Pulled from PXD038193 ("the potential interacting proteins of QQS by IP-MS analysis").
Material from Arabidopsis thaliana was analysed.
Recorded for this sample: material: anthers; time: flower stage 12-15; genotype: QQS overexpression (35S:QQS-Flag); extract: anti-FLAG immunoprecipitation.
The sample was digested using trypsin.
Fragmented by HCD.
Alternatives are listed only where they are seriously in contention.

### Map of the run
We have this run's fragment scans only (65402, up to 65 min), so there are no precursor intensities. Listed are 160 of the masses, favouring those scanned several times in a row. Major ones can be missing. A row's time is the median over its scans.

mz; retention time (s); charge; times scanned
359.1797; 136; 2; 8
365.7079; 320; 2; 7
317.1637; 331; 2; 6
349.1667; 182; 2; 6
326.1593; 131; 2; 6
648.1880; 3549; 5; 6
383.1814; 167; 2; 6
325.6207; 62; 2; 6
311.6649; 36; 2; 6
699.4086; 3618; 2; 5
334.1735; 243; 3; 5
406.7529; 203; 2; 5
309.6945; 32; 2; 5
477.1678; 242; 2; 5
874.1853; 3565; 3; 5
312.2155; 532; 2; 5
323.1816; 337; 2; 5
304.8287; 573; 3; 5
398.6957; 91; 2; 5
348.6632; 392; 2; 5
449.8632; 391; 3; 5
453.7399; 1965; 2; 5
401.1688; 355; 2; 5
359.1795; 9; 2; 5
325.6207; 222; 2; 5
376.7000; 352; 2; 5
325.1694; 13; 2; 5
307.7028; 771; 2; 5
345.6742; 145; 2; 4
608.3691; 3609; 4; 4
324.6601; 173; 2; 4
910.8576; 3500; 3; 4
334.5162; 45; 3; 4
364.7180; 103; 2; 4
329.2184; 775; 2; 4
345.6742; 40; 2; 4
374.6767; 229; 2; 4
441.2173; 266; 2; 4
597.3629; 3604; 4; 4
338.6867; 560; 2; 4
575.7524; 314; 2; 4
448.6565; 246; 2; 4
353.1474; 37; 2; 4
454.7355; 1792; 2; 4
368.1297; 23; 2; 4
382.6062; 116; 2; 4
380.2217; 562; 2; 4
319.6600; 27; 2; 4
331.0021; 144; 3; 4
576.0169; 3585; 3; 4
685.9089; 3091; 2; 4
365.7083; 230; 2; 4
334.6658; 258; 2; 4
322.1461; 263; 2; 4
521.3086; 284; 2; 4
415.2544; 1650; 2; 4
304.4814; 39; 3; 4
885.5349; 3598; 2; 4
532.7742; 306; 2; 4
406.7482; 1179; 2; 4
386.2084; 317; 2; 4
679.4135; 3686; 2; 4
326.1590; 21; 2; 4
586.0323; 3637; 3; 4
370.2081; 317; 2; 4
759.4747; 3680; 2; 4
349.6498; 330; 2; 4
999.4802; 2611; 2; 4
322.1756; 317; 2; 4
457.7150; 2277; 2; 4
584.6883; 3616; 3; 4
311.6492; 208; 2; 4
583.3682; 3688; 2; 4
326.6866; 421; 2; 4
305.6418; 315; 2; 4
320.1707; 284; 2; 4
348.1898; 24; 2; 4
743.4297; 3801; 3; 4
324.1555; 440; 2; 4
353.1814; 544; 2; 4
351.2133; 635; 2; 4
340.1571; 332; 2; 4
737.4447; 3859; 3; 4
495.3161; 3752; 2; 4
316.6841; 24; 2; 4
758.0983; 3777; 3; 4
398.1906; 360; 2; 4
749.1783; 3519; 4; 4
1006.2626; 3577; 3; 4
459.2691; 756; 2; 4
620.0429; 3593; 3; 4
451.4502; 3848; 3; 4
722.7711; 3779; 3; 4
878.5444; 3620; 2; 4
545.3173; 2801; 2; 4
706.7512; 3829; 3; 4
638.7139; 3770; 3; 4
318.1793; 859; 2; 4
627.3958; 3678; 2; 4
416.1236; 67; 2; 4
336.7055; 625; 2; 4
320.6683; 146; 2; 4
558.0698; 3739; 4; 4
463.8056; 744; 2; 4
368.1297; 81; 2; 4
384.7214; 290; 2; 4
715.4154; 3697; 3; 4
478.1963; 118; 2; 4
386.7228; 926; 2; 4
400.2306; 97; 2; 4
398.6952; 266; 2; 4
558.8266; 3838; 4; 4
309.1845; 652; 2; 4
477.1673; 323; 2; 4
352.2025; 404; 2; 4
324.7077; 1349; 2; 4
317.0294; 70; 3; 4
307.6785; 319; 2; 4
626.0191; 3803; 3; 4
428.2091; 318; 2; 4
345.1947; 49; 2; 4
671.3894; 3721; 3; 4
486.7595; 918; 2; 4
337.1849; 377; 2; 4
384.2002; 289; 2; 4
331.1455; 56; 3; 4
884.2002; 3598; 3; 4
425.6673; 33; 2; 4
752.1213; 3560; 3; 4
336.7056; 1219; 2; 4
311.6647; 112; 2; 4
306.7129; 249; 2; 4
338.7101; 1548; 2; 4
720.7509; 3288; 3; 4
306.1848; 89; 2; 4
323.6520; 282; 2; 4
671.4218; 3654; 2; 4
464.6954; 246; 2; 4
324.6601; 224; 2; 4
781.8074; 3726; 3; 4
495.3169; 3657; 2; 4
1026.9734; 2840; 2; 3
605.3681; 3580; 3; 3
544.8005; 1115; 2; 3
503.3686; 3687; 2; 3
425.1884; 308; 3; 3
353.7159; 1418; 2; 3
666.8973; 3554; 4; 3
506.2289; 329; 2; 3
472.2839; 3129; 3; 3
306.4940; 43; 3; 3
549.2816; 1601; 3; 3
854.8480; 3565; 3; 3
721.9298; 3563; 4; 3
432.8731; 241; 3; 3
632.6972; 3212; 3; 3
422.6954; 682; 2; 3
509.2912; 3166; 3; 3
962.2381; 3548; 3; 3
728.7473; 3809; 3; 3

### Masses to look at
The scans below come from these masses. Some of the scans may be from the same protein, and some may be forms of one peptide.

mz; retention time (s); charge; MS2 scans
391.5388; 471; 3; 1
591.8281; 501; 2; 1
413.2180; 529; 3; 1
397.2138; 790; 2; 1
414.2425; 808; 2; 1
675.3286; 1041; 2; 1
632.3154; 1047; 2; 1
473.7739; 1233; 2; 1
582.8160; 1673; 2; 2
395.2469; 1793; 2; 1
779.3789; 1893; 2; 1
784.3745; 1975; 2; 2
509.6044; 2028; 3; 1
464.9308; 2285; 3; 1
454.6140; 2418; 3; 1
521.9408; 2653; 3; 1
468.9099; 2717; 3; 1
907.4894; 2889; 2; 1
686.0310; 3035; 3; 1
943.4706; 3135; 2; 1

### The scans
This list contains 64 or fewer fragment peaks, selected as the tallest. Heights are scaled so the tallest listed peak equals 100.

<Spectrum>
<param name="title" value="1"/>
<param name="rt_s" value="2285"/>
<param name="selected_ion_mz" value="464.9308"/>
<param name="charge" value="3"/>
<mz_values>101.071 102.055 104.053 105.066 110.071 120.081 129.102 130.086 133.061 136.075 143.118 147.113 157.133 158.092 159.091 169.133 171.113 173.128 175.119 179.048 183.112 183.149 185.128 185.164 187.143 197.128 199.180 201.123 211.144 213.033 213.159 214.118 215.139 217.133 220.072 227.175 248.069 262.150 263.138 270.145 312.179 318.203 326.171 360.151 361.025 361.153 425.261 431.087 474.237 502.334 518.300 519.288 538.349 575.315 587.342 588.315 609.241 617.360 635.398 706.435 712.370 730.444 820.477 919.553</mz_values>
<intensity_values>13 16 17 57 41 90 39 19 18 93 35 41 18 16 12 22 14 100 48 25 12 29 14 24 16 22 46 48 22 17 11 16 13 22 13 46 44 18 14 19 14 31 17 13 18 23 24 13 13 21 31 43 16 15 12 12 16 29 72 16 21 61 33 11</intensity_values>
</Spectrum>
Assignment: SC[Carbamidomethyl]LLVNAPLIHR (confident)
Protein: Riboflavin biosynthesis protein PYRR, chloroplastic (PYRR, Q9STY4)
Matched peaks: imm. H 110.07, y1-17 158.09, y1 175.12, a2 220.07, b2 248.07, y2 312.18, y5^2 318.20, b3 361.15, y3 425.26, b4 474.24, y4 538.35, y5 635.40, y6 706.44, y7 820.48, y8 919.55

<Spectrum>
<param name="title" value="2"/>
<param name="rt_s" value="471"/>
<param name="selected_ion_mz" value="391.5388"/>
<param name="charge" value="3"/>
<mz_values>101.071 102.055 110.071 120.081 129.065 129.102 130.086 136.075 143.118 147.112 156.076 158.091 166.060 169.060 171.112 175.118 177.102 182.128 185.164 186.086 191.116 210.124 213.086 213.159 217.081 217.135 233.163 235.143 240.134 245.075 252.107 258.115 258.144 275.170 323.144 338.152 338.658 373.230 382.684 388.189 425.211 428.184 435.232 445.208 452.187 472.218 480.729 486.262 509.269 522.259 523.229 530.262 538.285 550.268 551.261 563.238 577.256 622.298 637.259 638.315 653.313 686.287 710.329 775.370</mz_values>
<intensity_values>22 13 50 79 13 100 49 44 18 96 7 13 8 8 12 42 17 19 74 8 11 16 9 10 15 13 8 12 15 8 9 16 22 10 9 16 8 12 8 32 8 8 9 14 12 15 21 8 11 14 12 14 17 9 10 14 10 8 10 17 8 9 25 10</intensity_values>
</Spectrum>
Assignment: IVANHEAYQK (confident)
Protein: Ethanolamine-phosphate cytidylyltransferase (PECT1, Q9ZVI9)
Matched peaks: imm. Q 101.07, imm. E 102.06, imm. H 110.07, y1-18 129.10, y1-17 130.09, imm. Y 136.08, y1 147.11, a2 185.16, b2 213.16, y2-17 258.14, y2 275.17, internal-ANH 323.14, y6^2 388.19, y7^2 445.21, internal-ANHE 452.19, y8-17^2 472.22, y8^2 480.73, y4 509.27, y9^2 530.26, y5 638.32, y6 775.37

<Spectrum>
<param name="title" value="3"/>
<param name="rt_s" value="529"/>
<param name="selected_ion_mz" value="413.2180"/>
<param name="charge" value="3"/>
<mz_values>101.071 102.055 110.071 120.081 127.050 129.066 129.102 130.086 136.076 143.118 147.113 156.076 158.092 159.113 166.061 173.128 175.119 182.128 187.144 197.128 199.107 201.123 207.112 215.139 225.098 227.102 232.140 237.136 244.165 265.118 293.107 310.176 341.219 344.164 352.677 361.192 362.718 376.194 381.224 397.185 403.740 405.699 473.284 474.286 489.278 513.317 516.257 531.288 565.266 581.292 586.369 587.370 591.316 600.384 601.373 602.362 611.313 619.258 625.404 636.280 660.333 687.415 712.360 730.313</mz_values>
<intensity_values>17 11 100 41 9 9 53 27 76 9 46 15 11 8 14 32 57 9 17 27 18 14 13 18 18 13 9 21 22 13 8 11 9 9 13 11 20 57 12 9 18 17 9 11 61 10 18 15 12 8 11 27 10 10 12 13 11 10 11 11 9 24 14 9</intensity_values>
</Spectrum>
Assignment: GNQHQALLSNR (probable)
Protein: Protein HOTHEAD (HTH, Q9S746)
Matched peaks: imm. Q 101.07, imm. H 110.07, y1-17 158.09, y1 175.12, y3 376.19, y4 489.28, y5 602.36, b6-17 619.26, b6 636.28

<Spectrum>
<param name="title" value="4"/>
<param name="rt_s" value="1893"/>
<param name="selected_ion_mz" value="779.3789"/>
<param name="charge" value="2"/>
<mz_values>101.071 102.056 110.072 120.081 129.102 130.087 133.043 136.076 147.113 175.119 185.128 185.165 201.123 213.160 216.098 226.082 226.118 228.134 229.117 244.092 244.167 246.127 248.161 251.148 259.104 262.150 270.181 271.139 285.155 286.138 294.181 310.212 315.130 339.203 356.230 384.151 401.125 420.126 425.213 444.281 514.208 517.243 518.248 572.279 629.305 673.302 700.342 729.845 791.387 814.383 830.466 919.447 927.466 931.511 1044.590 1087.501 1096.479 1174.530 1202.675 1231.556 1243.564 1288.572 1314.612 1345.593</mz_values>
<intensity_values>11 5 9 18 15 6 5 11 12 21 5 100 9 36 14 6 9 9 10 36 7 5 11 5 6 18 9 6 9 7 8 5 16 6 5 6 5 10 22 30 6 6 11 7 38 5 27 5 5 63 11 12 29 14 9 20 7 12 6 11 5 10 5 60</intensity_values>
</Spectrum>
Assignment: VLGGGSC[Carbamidomethyl]INAGFYSR (confident)
Protein: Protein HOTHEAD (HTH, Q9S746)
Matched peaks: imm. F 120.08, imm. C(cam) 133.04, imm. Y 136.08, y1 175.12, a2 185.17, b2 213.16, internal-IN 228.13, internal-GGGS 259.10, y2 262.15, b3 270.18, internal-LGGG 285.16, y3 425.21, y4 572.28, y5 629.31, y13^2 673.30, y6 700.34, y14^2 729.85, y7 814.38, y8 927.47, y9 1087.50, y10 1174.53, y11 1231.56, y12 1288.57, y13 1345.59

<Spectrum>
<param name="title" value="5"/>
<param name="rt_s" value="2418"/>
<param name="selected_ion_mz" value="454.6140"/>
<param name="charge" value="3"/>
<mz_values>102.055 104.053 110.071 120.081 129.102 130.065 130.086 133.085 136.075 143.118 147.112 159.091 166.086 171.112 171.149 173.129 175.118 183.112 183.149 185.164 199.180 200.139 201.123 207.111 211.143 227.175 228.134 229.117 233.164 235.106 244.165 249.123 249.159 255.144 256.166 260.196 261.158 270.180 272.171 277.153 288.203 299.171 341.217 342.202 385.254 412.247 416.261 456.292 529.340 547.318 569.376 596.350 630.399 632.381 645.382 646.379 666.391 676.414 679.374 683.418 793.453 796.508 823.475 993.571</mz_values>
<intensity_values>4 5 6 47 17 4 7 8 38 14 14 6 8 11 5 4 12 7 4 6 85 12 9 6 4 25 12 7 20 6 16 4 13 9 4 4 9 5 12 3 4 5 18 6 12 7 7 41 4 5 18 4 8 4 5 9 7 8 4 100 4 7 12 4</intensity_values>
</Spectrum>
Assignment: IGVVGLGGLGHVGVK (probable)
Protein: Cinnamyl alcohol dehydrogenase 8 (CAD8, Q02972)
Matched peaks: imm. H 110.07, y1-18 129.10, y1-17 130.09, a2 143.12, y1 147.11, b2 171.11, b3 270.18, y6 596.35, y9 823.48

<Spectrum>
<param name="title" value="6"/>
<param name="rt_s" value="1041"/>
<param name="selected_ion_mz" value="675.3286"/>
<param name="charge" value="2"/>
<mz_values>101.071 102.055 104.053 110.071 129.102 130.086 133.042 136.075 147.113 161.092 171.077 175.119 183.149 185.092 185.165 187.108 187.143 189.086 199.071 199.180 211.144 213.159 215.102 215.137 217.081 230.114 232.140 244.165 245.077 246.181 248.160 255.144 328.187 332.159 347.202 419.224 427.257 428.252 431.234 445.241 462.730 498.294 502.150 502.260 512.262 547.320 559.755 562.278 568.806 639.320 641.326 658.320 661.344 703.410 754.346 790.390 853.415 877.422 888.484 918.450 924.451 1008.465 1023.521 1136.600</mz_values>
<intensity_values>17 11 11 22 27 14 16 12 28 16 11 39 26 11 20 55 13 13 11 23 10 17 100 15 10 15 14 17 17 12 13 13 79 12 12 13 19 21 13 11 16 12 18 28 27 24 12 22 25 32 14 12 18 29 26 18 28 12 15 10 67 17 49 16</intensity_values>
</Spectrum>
Assignment: ESMNGQGVSIATR (probable)
Protein: DNA replication licensing factor MCM2 (MCM2, Q9LPD9)
Matched peaks: imm. Q 101.07, a1 102.06, imm. M 104.05, y1 175.12, a2 189.09, b2-18 199.07, b2 217.08, y3 347.20, y5 547.32, y7 703.41, y9 888.48
Likely co-fragmented peptide: DVIVAVDHGPNSK [z=2] - y1 147.11, b2 215.10, b3 328.19, b4 427.26, y4 445.24, b5 498.29, y5 502.26, y6 639.32, y7 754.35, y8 853.42, y9 924.45, y10 1023.52, y11 1136.60

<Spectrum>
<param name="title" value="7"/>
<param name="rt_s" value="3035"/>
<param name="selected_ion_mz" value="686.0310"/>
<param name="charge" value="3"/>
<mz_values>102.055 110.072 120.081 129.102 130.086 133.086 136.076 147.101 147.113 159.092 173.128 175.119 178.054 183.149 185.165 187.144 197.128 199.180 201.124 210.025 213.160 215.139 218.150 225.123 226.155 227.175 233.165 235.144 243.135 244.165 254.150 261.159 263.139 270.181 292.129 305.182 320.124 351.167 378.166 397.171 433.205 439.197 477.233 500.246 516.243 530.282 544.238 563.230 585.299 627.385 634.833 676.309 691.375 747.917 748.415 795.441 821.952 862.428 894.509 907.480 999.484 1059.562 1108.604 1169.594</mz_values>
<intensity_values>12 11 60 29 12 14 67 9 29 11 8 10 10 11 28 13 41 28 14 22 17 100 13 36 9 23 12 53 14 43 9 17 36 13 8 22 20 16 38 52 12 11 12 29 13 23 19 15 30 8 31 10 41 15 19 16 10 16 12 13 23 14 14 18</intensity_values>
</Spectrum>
Assignment: ELGDFLLVGIHNDQTVSAK (confident)
Protein: Ethanolamine-phosphate cytidylyltransferase (PECT1, Q9ZVI9)
Matched peaks: a1 102.06, imm. H 110.07, imm. F 120.08, y1-18 129.10, y1-17 130.09, y1 147.11, internal-LV-28 185.17, internal-LL-28 199.18, y2-17 201.12, internal-LV 213.16, a2 215.14, y2 218.15, b2-18 225.12, internal-LL 227.18, internal-FL-28 233.17, b2 243.14, internal-FL 261.16, internal-LVG 270.18, y3 305.18, internal-GDF 320.12, b4-18 397.17, internal-LGDF 433.21, y9^2 500.25, b5-18 544.24, y11^2 585.30, y12^2 634.83, y13^2 691.38, y14^2 747.92, y14^2 M+1 748.42, y8 862.43, y17^2 907.48, y9 999.48, y11 1169.59
Likely co-fragmented peptide: VYDVVYQFIPK [z=2] - y2 244.17, b2 263.14, b3 378.17, b4 477.23, y6 795.44, y7 894.51, y9 1108.60

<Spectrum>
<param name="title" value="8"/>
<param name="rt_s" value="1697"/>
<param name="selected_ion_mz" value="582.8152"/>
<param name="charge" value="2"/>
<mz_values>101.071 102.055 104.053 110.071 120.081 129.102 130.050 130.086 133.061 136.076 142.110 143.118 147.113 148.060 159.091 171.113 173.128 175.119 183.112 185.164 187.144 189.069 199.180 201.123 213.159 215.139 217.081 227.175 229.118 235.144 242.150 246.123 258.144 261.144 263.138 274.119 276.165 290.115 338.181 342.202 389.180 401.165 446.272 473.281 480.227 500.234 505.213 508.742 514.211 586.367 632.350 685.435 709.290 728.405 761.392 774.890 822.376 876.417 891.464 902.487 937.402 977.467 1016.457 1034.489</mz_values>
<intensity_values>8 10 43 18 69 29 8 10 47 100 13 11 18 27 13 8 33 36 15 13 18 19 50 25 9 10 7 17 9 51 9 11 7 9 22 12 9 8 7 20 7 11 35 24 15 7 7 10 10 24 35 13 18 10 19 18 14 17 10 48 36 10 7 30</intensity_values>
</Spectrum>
Assignment: VYGC[Carbamidomethyl]VIGLQR (confident)
Protein: COP9 signalosome complex subunit 6b (CSN6B, Q8W1P0)
Matched peaks: imm. Q 101.07, imm. Y 136.08, y1 175.12, a2 235.14, b2 263.14, y4 473.28, y5 586.37, y6 685.44, y8 902.49
Likely co-fragmented peptide: MGTDEWGLTR [z=2] - b2 189.07, y2 276.17, b3 290.12, y4 446.27, y5 632.35, y6 761.39, y7 876.42, y8 977.47, y9 1034.49

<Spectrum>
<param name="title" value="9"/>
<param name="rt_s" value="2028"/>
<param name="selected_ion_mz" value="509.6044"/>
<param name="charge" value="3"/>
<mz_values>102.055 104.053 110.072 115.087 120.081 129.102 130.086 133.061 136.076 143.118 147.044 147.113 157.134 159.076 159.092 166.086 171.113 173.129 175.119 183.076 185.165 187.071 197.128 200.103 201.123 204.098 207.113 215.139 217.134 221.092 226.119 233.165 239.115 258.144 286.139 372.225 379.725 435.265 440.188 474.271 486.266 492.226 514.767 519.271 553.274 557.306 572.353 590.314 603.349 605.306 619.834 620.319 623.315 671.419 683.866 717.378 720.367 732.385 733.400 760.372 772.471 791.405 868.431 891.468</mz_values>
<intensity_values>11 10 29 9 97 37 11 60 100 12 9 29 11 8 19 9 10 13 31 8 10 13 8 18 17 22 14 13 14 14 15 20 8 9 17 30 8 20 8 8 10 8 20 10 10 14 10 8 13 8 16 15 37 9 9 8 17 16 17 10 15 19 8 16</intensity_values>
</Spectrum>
Assignment: HTAAELLAYANPQK (confident)
Protein: Protein HOTHEAD (HTH, Q9S746)
Matched peaks: imm. E 102.06, imm. H 110.07, y1-18 129.10, y1-17 130.09, imm. Y 136.08, y1 147.11, b2 239.12, y2-17 258.14, y3 372.23, y4 486.27, b5-18 492.23, y5 557.31, b6-18 605.31, b6 623.32, y6 720.37, y7 791.41

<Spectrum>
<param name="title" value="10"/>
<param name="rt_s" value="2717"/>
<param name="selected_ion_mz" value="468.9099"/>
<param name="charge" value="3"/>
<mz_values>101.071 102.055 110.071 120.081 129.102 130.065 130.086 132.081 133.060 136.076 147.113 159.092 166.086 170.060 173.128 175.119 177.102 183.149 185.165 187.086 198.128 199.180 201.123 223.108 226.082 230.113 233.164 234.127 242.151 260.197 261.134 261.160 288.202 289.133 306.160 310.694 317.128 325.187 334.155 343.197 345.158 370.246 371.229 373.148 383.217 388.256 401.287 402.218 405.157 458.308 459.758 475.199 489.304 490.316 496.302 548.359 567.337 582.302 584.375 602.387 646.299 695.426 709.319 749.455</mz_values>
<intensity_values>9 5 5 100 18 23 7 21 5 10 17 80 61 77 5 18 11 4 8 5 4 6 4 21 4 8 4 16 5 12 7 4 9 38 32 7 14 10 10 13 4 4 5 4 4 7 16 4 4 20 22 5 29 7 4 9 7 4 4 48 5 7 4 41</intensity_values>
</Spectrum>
Assignment: SKDDSDWIGLLR (probable)
Protein: Probable inactive receptor kinase At1g27190 (At1g27190, O04567)
Matched peaks: imm. W 159.09, b3^2 166.09, y1 175.12, y2 288.20, y3 401.29, y4 458.31

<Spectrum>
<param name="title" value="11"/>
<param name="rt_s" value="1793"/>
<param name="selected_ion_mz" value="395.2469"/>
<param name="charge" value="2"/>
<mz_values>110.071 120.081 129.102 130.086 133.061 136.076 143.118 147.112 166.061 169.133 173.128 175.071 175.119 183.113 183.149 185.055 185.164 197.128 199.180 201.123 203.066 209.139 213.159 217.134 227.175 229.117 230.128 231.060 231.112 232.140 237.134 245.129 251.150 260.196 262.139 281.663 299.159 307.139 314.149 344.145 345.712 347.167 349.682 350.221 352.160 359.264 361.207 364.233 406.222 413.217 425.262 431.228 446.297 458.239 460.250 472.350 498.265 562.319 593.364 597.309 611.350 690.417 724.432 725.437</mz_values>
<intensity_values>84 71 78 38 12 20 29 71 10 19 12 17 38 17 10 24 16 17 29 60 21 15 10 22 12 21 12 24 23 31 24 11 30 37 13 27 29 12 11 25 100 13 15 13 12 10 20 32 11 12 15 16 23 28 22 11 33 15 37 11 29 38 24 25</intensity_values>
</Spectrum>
Assignment: VPFSVLK (confident)
Protein: Riboflavin biosynthesis protein PYRR, chloroplastic (PYRR, Q9STY4)
Matched peaks: imm. F 120.08, y1-18 129.10, y1-17 130.09, y1 147.11, a2 169.13, b2 197.13, y2 260.20, y6^2 345.71, y3 359.26, b4-18 413.22, b4 431.23, y4 446.30, y5 593.36, y6 690.42
Likely co-fragmented peptide: IDDIIIHVDK [z=3] - b2 229.12, y2 262.14, b3 344.15, y3 361.21, y4 498.27, y5 611.35, y6 724.43

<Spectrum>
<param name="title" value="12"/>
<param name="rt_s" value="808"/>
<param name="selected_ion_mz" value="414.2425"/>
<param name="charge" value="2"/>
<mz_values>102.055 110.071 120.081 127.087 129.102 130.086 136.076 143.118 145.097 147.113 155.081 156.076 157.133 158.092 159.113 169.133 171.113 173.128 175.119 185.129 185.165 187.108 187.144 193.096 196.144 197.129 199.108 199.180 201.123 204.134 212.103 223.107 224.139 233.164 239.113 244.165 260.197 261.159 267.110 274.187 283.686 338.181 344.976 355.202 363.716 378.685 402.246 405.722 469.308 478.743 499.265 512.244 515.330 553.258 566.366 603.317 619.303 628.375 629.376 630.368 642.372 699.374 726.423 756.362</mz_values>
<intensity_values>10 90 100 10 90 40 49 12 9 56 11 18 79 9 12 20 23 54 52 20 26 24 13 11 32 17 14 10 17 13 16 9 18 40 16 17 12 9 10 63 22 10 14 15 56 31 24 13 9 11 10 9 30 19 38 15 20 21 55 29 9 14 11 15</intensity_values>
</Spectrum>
Assignment: TPNIQVR (confident)
Protein: Protein HEAT STRESS TOLERANT DWD 1 (HTD1, Q9ZUN8)
Matched peaks: y1-17 158.09, a2 171.11, y1 175.12, b2 199.11, y2 274.19, y6-17^2 355.20, y6^2 363.72, y3 402.25, parent-17^2 405.72, y4 515.33, y5 629.38, y6 726.42

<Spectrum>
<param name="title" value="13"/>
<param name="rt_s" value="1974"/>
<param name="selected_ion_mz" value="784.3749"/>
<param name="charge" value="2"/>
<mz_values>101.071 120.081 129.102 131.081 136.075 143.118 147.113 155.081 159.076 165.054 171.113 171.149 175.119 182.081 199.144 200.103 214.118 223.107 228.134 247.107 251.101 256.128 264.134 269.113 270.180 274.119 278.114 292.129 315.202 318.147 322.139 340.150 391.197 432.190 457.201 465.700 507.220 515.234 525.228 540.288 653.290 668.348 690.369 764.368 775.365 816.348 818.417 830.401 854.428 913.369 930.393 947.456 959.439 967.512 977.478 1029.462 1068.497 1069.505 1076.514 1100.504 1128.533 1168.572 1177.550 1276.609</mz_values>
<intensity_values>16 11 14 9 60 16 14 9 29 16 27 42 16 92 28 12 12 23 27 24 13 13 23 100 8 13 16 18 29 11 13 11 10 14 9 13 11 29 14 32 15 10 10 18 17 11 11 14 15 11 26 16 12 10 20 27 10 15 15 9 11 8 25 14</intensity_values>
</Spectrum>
Assignment: QYVTEEDVNMAIR (confident)
Protein: DNA replication licensing factor MCM2 (MCM2, Q9LPD9)
Matched peaks: a1 101.07, imm. Y 136.08, y1 175.12, a2 264.13, b2-18 274.12, b2 292.13, b3 391.20, parent-18^2 775.37, y7 818.42, y8 947.46, y10 1177.55, y11 1276.61

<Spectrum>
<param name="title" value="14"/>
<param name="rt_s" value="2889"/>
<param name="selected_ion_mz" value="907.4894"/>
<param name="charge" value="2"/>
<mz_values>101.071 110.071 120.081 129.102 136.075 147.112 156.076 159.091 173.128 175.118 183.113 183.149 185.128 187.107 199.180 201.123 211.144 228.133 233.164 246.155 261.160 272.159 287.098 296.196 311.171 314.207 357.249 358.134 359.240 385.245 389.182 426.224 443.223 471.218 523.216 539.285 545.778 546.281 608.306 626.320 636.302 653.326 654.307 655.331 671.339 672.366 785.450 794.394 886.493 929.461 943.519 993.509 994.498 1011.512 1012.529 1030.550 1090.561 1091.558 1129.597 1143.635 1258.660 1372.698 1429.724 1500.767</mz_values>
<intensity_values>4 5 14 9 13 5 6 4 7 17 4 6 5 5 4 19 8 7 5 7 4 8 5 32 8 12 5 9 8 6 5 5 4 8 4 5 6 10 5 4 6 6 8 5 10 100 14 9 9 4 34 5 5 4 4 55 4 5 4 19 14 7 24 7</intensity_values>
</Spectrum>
Assignment: LSLAGNDLSGTIPSELAR (confident)
Protein: Probable inactive receptor kinase At1g27190 (At1g27190, O04567)
Matched peaks: a2 173.13, y1 175.12, b2-18 183.11, internal-IP-28 183.15, internal-LA 185.13, b2 201.12, internal-IP 211.14, y2 246.16, internal-SLA 272.16, internal-GND 287.10, b3-18 296.20, b3 314.21, a4 357.25, internal-AGND 358.13, y3 359.24, b4 385.25, b6-17 539.29, b7-18 653.33, b7-17 654.31, b7 671.34, y6 672.37, y7 785.45, y8 886.49, y9 943.52, b11-18 1011.51, y10 1030.55, y11 1143.64, y12 1258.66, y13 1372.70, y14 1429.72, y15 1500.77

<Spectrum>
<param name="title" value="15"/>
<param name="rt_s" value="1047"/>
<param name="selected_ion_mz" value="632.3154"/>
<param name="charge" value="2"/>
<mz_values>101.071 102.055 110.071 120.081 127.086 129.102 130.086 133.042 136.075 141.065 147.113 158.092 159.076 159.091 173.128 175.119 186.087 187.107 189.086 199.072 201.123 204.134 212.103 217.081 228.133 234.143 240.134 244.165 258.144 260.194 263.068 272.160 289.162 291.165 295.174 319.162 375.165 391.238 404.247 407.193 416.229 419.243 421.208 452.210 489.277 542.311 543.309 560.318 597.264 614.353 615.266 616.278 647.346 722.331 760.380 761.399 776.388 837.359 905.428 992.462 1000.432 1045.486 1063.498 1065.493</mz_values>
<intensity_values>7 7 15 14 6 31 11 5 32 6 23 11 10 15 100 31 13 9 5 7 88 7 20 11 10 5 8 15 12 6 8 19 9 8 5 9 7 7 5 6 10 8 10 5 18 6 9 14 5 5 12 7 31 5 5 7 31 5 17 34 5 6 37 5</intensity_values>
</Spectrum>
Assignment: SLASEESASLNR (confident)
Protein: BTB/POZ domain-containing protein POB1 (POB1, Q9FPW6)
Matched peaks: imm. E 102.06, internal-AS-18 141.07, y1-17 158.09, internal-AS 159.08, a2 173.13, y1 175.12, internal-SE-28 189.09, internal-SE-18 199.07, b2 201.12, internal-SE 217.08, internal-LN 228.13, a3 244.17, b3 272.16, y2 289.16, y4 489.28, y5 560.32, y6 647.35, y7 776.39, y8 905.43, y9 992.46, y10-18 1045.49, y10 1063.50

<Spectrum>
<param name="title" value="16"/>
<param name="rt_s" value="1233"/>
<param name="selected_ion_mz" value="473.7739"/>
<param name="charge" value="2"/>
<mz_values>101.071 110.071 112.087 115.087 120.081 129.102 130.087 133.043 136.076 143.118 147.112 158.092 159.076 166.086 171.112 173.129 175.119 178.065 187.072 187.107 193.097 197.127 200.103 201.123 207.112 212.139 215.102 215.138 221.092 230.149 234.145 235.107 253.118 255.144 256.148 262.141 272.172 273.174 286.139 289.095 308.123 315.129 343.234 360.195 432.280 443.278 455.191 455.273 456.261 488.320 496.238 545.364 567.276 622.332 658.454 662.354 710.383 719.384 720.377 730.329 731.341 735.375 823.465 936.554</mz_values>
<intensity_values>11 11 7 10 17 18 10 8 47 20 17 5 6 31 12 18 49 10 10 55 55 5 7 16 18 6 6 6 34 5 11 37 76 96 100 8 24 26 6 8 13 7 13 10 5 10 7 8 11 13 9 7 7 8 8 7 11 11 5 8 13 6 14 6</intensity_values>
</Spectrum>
Assignment: C[Carbamidomethyl]QLLATLK (likely)
Protein: Uncharacterized protein (AXX17_ATUG00090, A0A178U750), if the peptide is right
Matched peaks: imm. Q 101.07, y1-18 129.10, y1-17 130.09, a1 133.04, y1 147.11, b2 289.10, y3-18 343.23, y4 432.28, y5 545.36, y6 658.45

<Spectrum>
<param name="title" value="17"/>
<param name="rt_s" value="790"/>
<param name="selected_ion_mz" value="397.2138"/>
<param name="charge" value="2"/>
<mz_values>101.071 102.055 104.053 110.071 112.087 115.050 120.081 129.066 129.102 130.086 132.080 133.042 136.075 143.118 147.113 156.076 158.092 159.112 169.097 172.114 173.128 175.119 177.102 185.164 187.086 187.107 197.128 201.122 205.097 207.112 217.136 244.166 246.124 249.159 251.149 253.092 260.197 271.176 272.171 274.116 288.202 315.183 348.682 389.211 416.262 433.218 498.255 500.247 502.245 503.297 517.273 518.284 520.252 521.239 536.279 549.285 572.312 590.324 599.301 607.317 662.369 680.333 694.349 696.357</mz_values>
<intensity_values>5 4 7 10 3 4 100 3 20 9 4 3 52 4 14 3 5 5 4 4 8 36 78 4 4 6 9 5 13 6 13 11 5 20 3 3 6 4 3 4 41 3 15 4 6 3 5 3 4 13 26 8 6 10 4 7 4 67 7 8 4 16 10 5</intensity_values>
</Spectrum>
Assignment: VSGFDIR (unlikely)
Protein: Protein TUNICAMYCIN INDUCED 1 (TIN1, Q84JN2), if the peptide is right
Matched peaks: imm. R-17 112.09, imm. F 120.08, y1-17 158.09, a2 159.11, b2-18 169.10, y1 175.12, b2 187.11, y2-17 271.18, y2 288.20, y5 607.32, y6 694.35

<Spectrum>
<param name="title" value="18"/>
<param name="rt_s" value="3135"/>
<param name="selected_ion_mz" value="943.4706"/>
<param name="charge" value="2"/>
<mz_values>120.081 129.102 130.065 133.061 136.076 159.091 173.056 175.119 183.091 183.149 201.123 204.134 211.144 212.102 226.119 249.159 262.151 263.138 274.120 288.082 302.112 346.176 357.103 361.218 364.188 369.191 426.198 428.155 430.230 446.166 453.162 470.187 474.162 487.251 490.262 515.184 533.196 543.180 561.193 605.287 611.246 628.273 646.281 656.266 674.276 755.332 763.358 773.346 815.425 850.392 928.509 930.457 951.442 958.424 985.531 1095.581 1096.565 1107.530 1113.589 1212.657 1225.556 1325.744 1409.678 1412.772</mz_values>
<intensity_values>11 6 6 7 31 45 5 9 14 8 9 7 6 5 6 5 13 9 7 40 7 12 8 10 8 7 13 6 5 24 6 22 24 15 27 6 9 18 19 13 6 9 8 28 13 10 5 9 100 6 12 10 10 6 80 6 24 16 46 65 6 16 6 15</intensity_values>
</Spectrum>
Assignment: NGDWSIVQGLPIDEVSR picked at isotope +1 (probable)
Protein: Malate dehydrogenase 1, cytoplasmic (MDH1, P93819)
Matched peaks: imm. W 159.09, internal-GD 173.06, y1 175.12, internal-LP-28 183.15, internal-SI 201.12, internal-LP 211.14, y2 262.15, internal-WS 274.12, internal-DW 302.11, y3 361.22, internal-GDWS 446.17, y4 490.26, b5-17 543.18, y5 605.29, b6-17 656.27, b7-17 755.33, y7 815.43, y8 928.51, y9 985.53, y10-18 1095.58, y10-17 1096.57, y10 1113.59, y11 1212.66, y12 1325.74, y13 1412.77

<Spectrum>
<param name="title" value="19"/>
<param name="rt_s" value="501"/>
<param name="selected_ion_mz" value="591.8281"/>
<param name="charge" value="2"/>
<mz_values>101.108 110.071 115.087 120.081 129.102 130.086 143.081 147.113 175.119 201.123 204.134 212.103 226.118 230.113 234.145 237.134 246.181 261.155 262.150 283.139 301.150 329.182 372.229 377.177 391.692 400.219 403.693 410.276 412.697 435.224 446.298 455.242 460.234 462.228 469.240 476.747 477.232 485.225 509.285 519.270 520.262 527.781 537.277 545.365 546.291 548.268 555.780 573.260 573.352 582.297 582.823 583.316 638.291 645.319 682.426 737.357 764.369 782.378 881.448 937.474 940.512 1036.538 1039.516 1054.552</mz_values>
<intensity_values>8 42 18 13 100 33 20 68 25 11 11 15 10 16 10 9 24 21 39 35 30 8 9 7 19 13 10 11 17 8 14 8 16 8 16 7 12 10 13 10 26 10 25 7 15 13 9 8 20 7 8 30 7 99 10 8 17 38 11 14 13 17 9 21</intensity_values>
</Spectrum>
Assignment: KNEEHVSLVK (confident)
Protein: 14-3-3-like protein G-BOX factor 14 kappa (GRF8, P48348)
Matched peaks: a1 101.11, imm. H 110.07, y1-18 129.10, y1-17 130.09, y1 147.11, b2-17 226.12, y2 246.18, b7-18^2 403.69, b7^2 412.70, y4 446.30, b8-18^2 460.23, b8^2 469.24, y9-17^2 519.27, y9^2 527.78, y5 545.37, parent-18^2 582.82, parent-17^2 583.32, b5 638.29, y6 682.43, b6 737.36, b8 937.47, y8 940.51, b9 1036.54, y9 1054.55

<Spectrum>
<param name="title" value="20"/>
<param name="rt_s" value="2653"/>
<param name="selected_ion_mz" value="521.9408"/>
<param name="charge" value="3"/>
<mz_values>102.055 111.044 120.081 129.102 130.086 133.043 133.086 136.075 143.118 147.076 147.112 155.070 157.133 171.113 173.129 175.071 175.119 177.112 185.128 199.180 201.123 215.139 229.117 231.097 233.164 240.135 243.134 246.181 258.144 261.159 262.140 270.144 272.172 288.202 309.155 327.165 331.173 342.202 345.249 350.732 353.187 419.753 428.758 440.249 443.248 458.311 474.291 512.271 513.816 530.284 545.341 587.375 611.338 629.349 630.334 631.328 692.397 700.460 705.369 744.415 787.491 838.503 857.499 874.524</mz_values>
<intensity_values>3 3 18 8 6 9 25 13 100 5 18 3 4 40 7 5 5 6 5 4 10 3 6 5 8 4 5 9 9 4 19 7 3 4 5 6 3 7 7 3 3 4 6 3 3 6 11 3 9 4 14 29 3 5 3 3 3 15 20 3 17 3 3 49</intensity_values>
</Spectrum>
Assignment: VETELSSIC[Carbamidomethyl]SGILR (probable)
Protein: 14-3-3-like protein G-BOX factor 14 kappa (GRF8, P48348)
Matched peaks: imm. E 102.06, imm. C(cam) 133.04, y1 175.12, a2 201.12, b2 229.12, y2 288.20, y6^2 353.19, y4 458.31, y5 545.34, y6 705.37

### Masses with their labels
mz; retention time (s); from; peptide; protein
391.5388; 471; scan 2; IVANHEAYQK; PECT1
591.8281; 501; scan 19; KNEEHVSLVK; GRF8
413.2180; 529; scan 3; GNQHQALLSNR; HTH
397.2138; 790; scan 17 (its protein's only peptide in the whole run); VSGFDIR (only a guess); TIN1, if the peptide is right (rests on one peptide)
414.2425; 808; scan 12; TPNIQVR; HTD1
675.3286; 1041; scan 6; ESMNGQGVSIATR; MCM2
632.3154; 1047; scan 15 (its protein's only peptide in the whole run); SLASEESASLNR; POB1 (rests on one peptide)
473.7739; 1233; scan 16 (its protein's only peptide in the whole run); C[Carbamidomethyl]QLLATLK (uncertain); Uncharacterized protein (A0A178U750), if the peptide is right (rests on one peptide)
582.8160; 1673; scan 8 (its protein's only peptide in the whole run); VYGC[Carbamidomethyl]VIGLQR; CSN6B (rests on one peptide)
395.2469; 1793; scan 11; VPFSVLK; PYRR
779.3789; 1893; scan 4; VLGGGSC[Carbamidomethyl]INAGFYSR; HTH
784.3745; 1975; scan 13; QYVTEEDVNMAIR; MCM2
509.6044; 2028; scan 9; HTAAELLAYANPQK; HTH
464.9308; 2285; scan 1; SC[Carbamidomethyl]LLVNAPLIHR; PYRR
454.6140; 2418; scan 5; IGVVGLGGLGHVGVK; CAD8
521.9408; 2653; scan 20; VETELSSIC[Carbamidomethyl]SGILR; GRF8
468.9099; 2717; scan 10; SKDDSDWIGLLR; At1g27190
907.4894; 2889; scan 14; LSLAGNDLSGTIPSELAR; At1g27190
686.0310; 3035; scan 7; ELGDFLLVGIHNDQTVSAK; PECT1
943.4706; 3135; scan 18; NGDWSIVQGLPIDEVSR picked at isotope +1; MDH1

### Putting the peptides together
- Scans 1 and 11: 2 peptides of Riboflavin biosynthesis protein PYRR, chloroplastic (PYRR, Q9STY4). These scans cover residues 169-180 and 185-191 of its 599 residues.
- Scans 2 and 7: 2 peptides of Ethanolamine-phosphate cytidylyltransferase (PECT1, Q9ZVI9). These scans cover residues 279-297 and 390-399 of its 421 residues.
- Scans 3, 4 and 9: 3 peptides of Protein HOTHEAD (HTH, Q9S746). These scans cover residues 137-151, 228-241 and 274-284 of its 594 residues.
- Scans 6 and 13: 2 peptides of DNA replication licensing factor MCM2 (MCM2, Q9LPD9). These scans cover residues 778-790 and 809-821 of its 936 residues.
- Scans 10 and 14: 2 peptides of Probable inactive receptor kinase At1g27190 (At1g27190, O04567). These scans cover residues 174-191 and 261-272 of its 601 residues.
- Scans 19 and 20: 2 peptides of 14-3-3-like protein G-BOX factor 14 kappa (GRF8, P48348). These scans cover residues 80-89 and 95-108 of its 248 residues.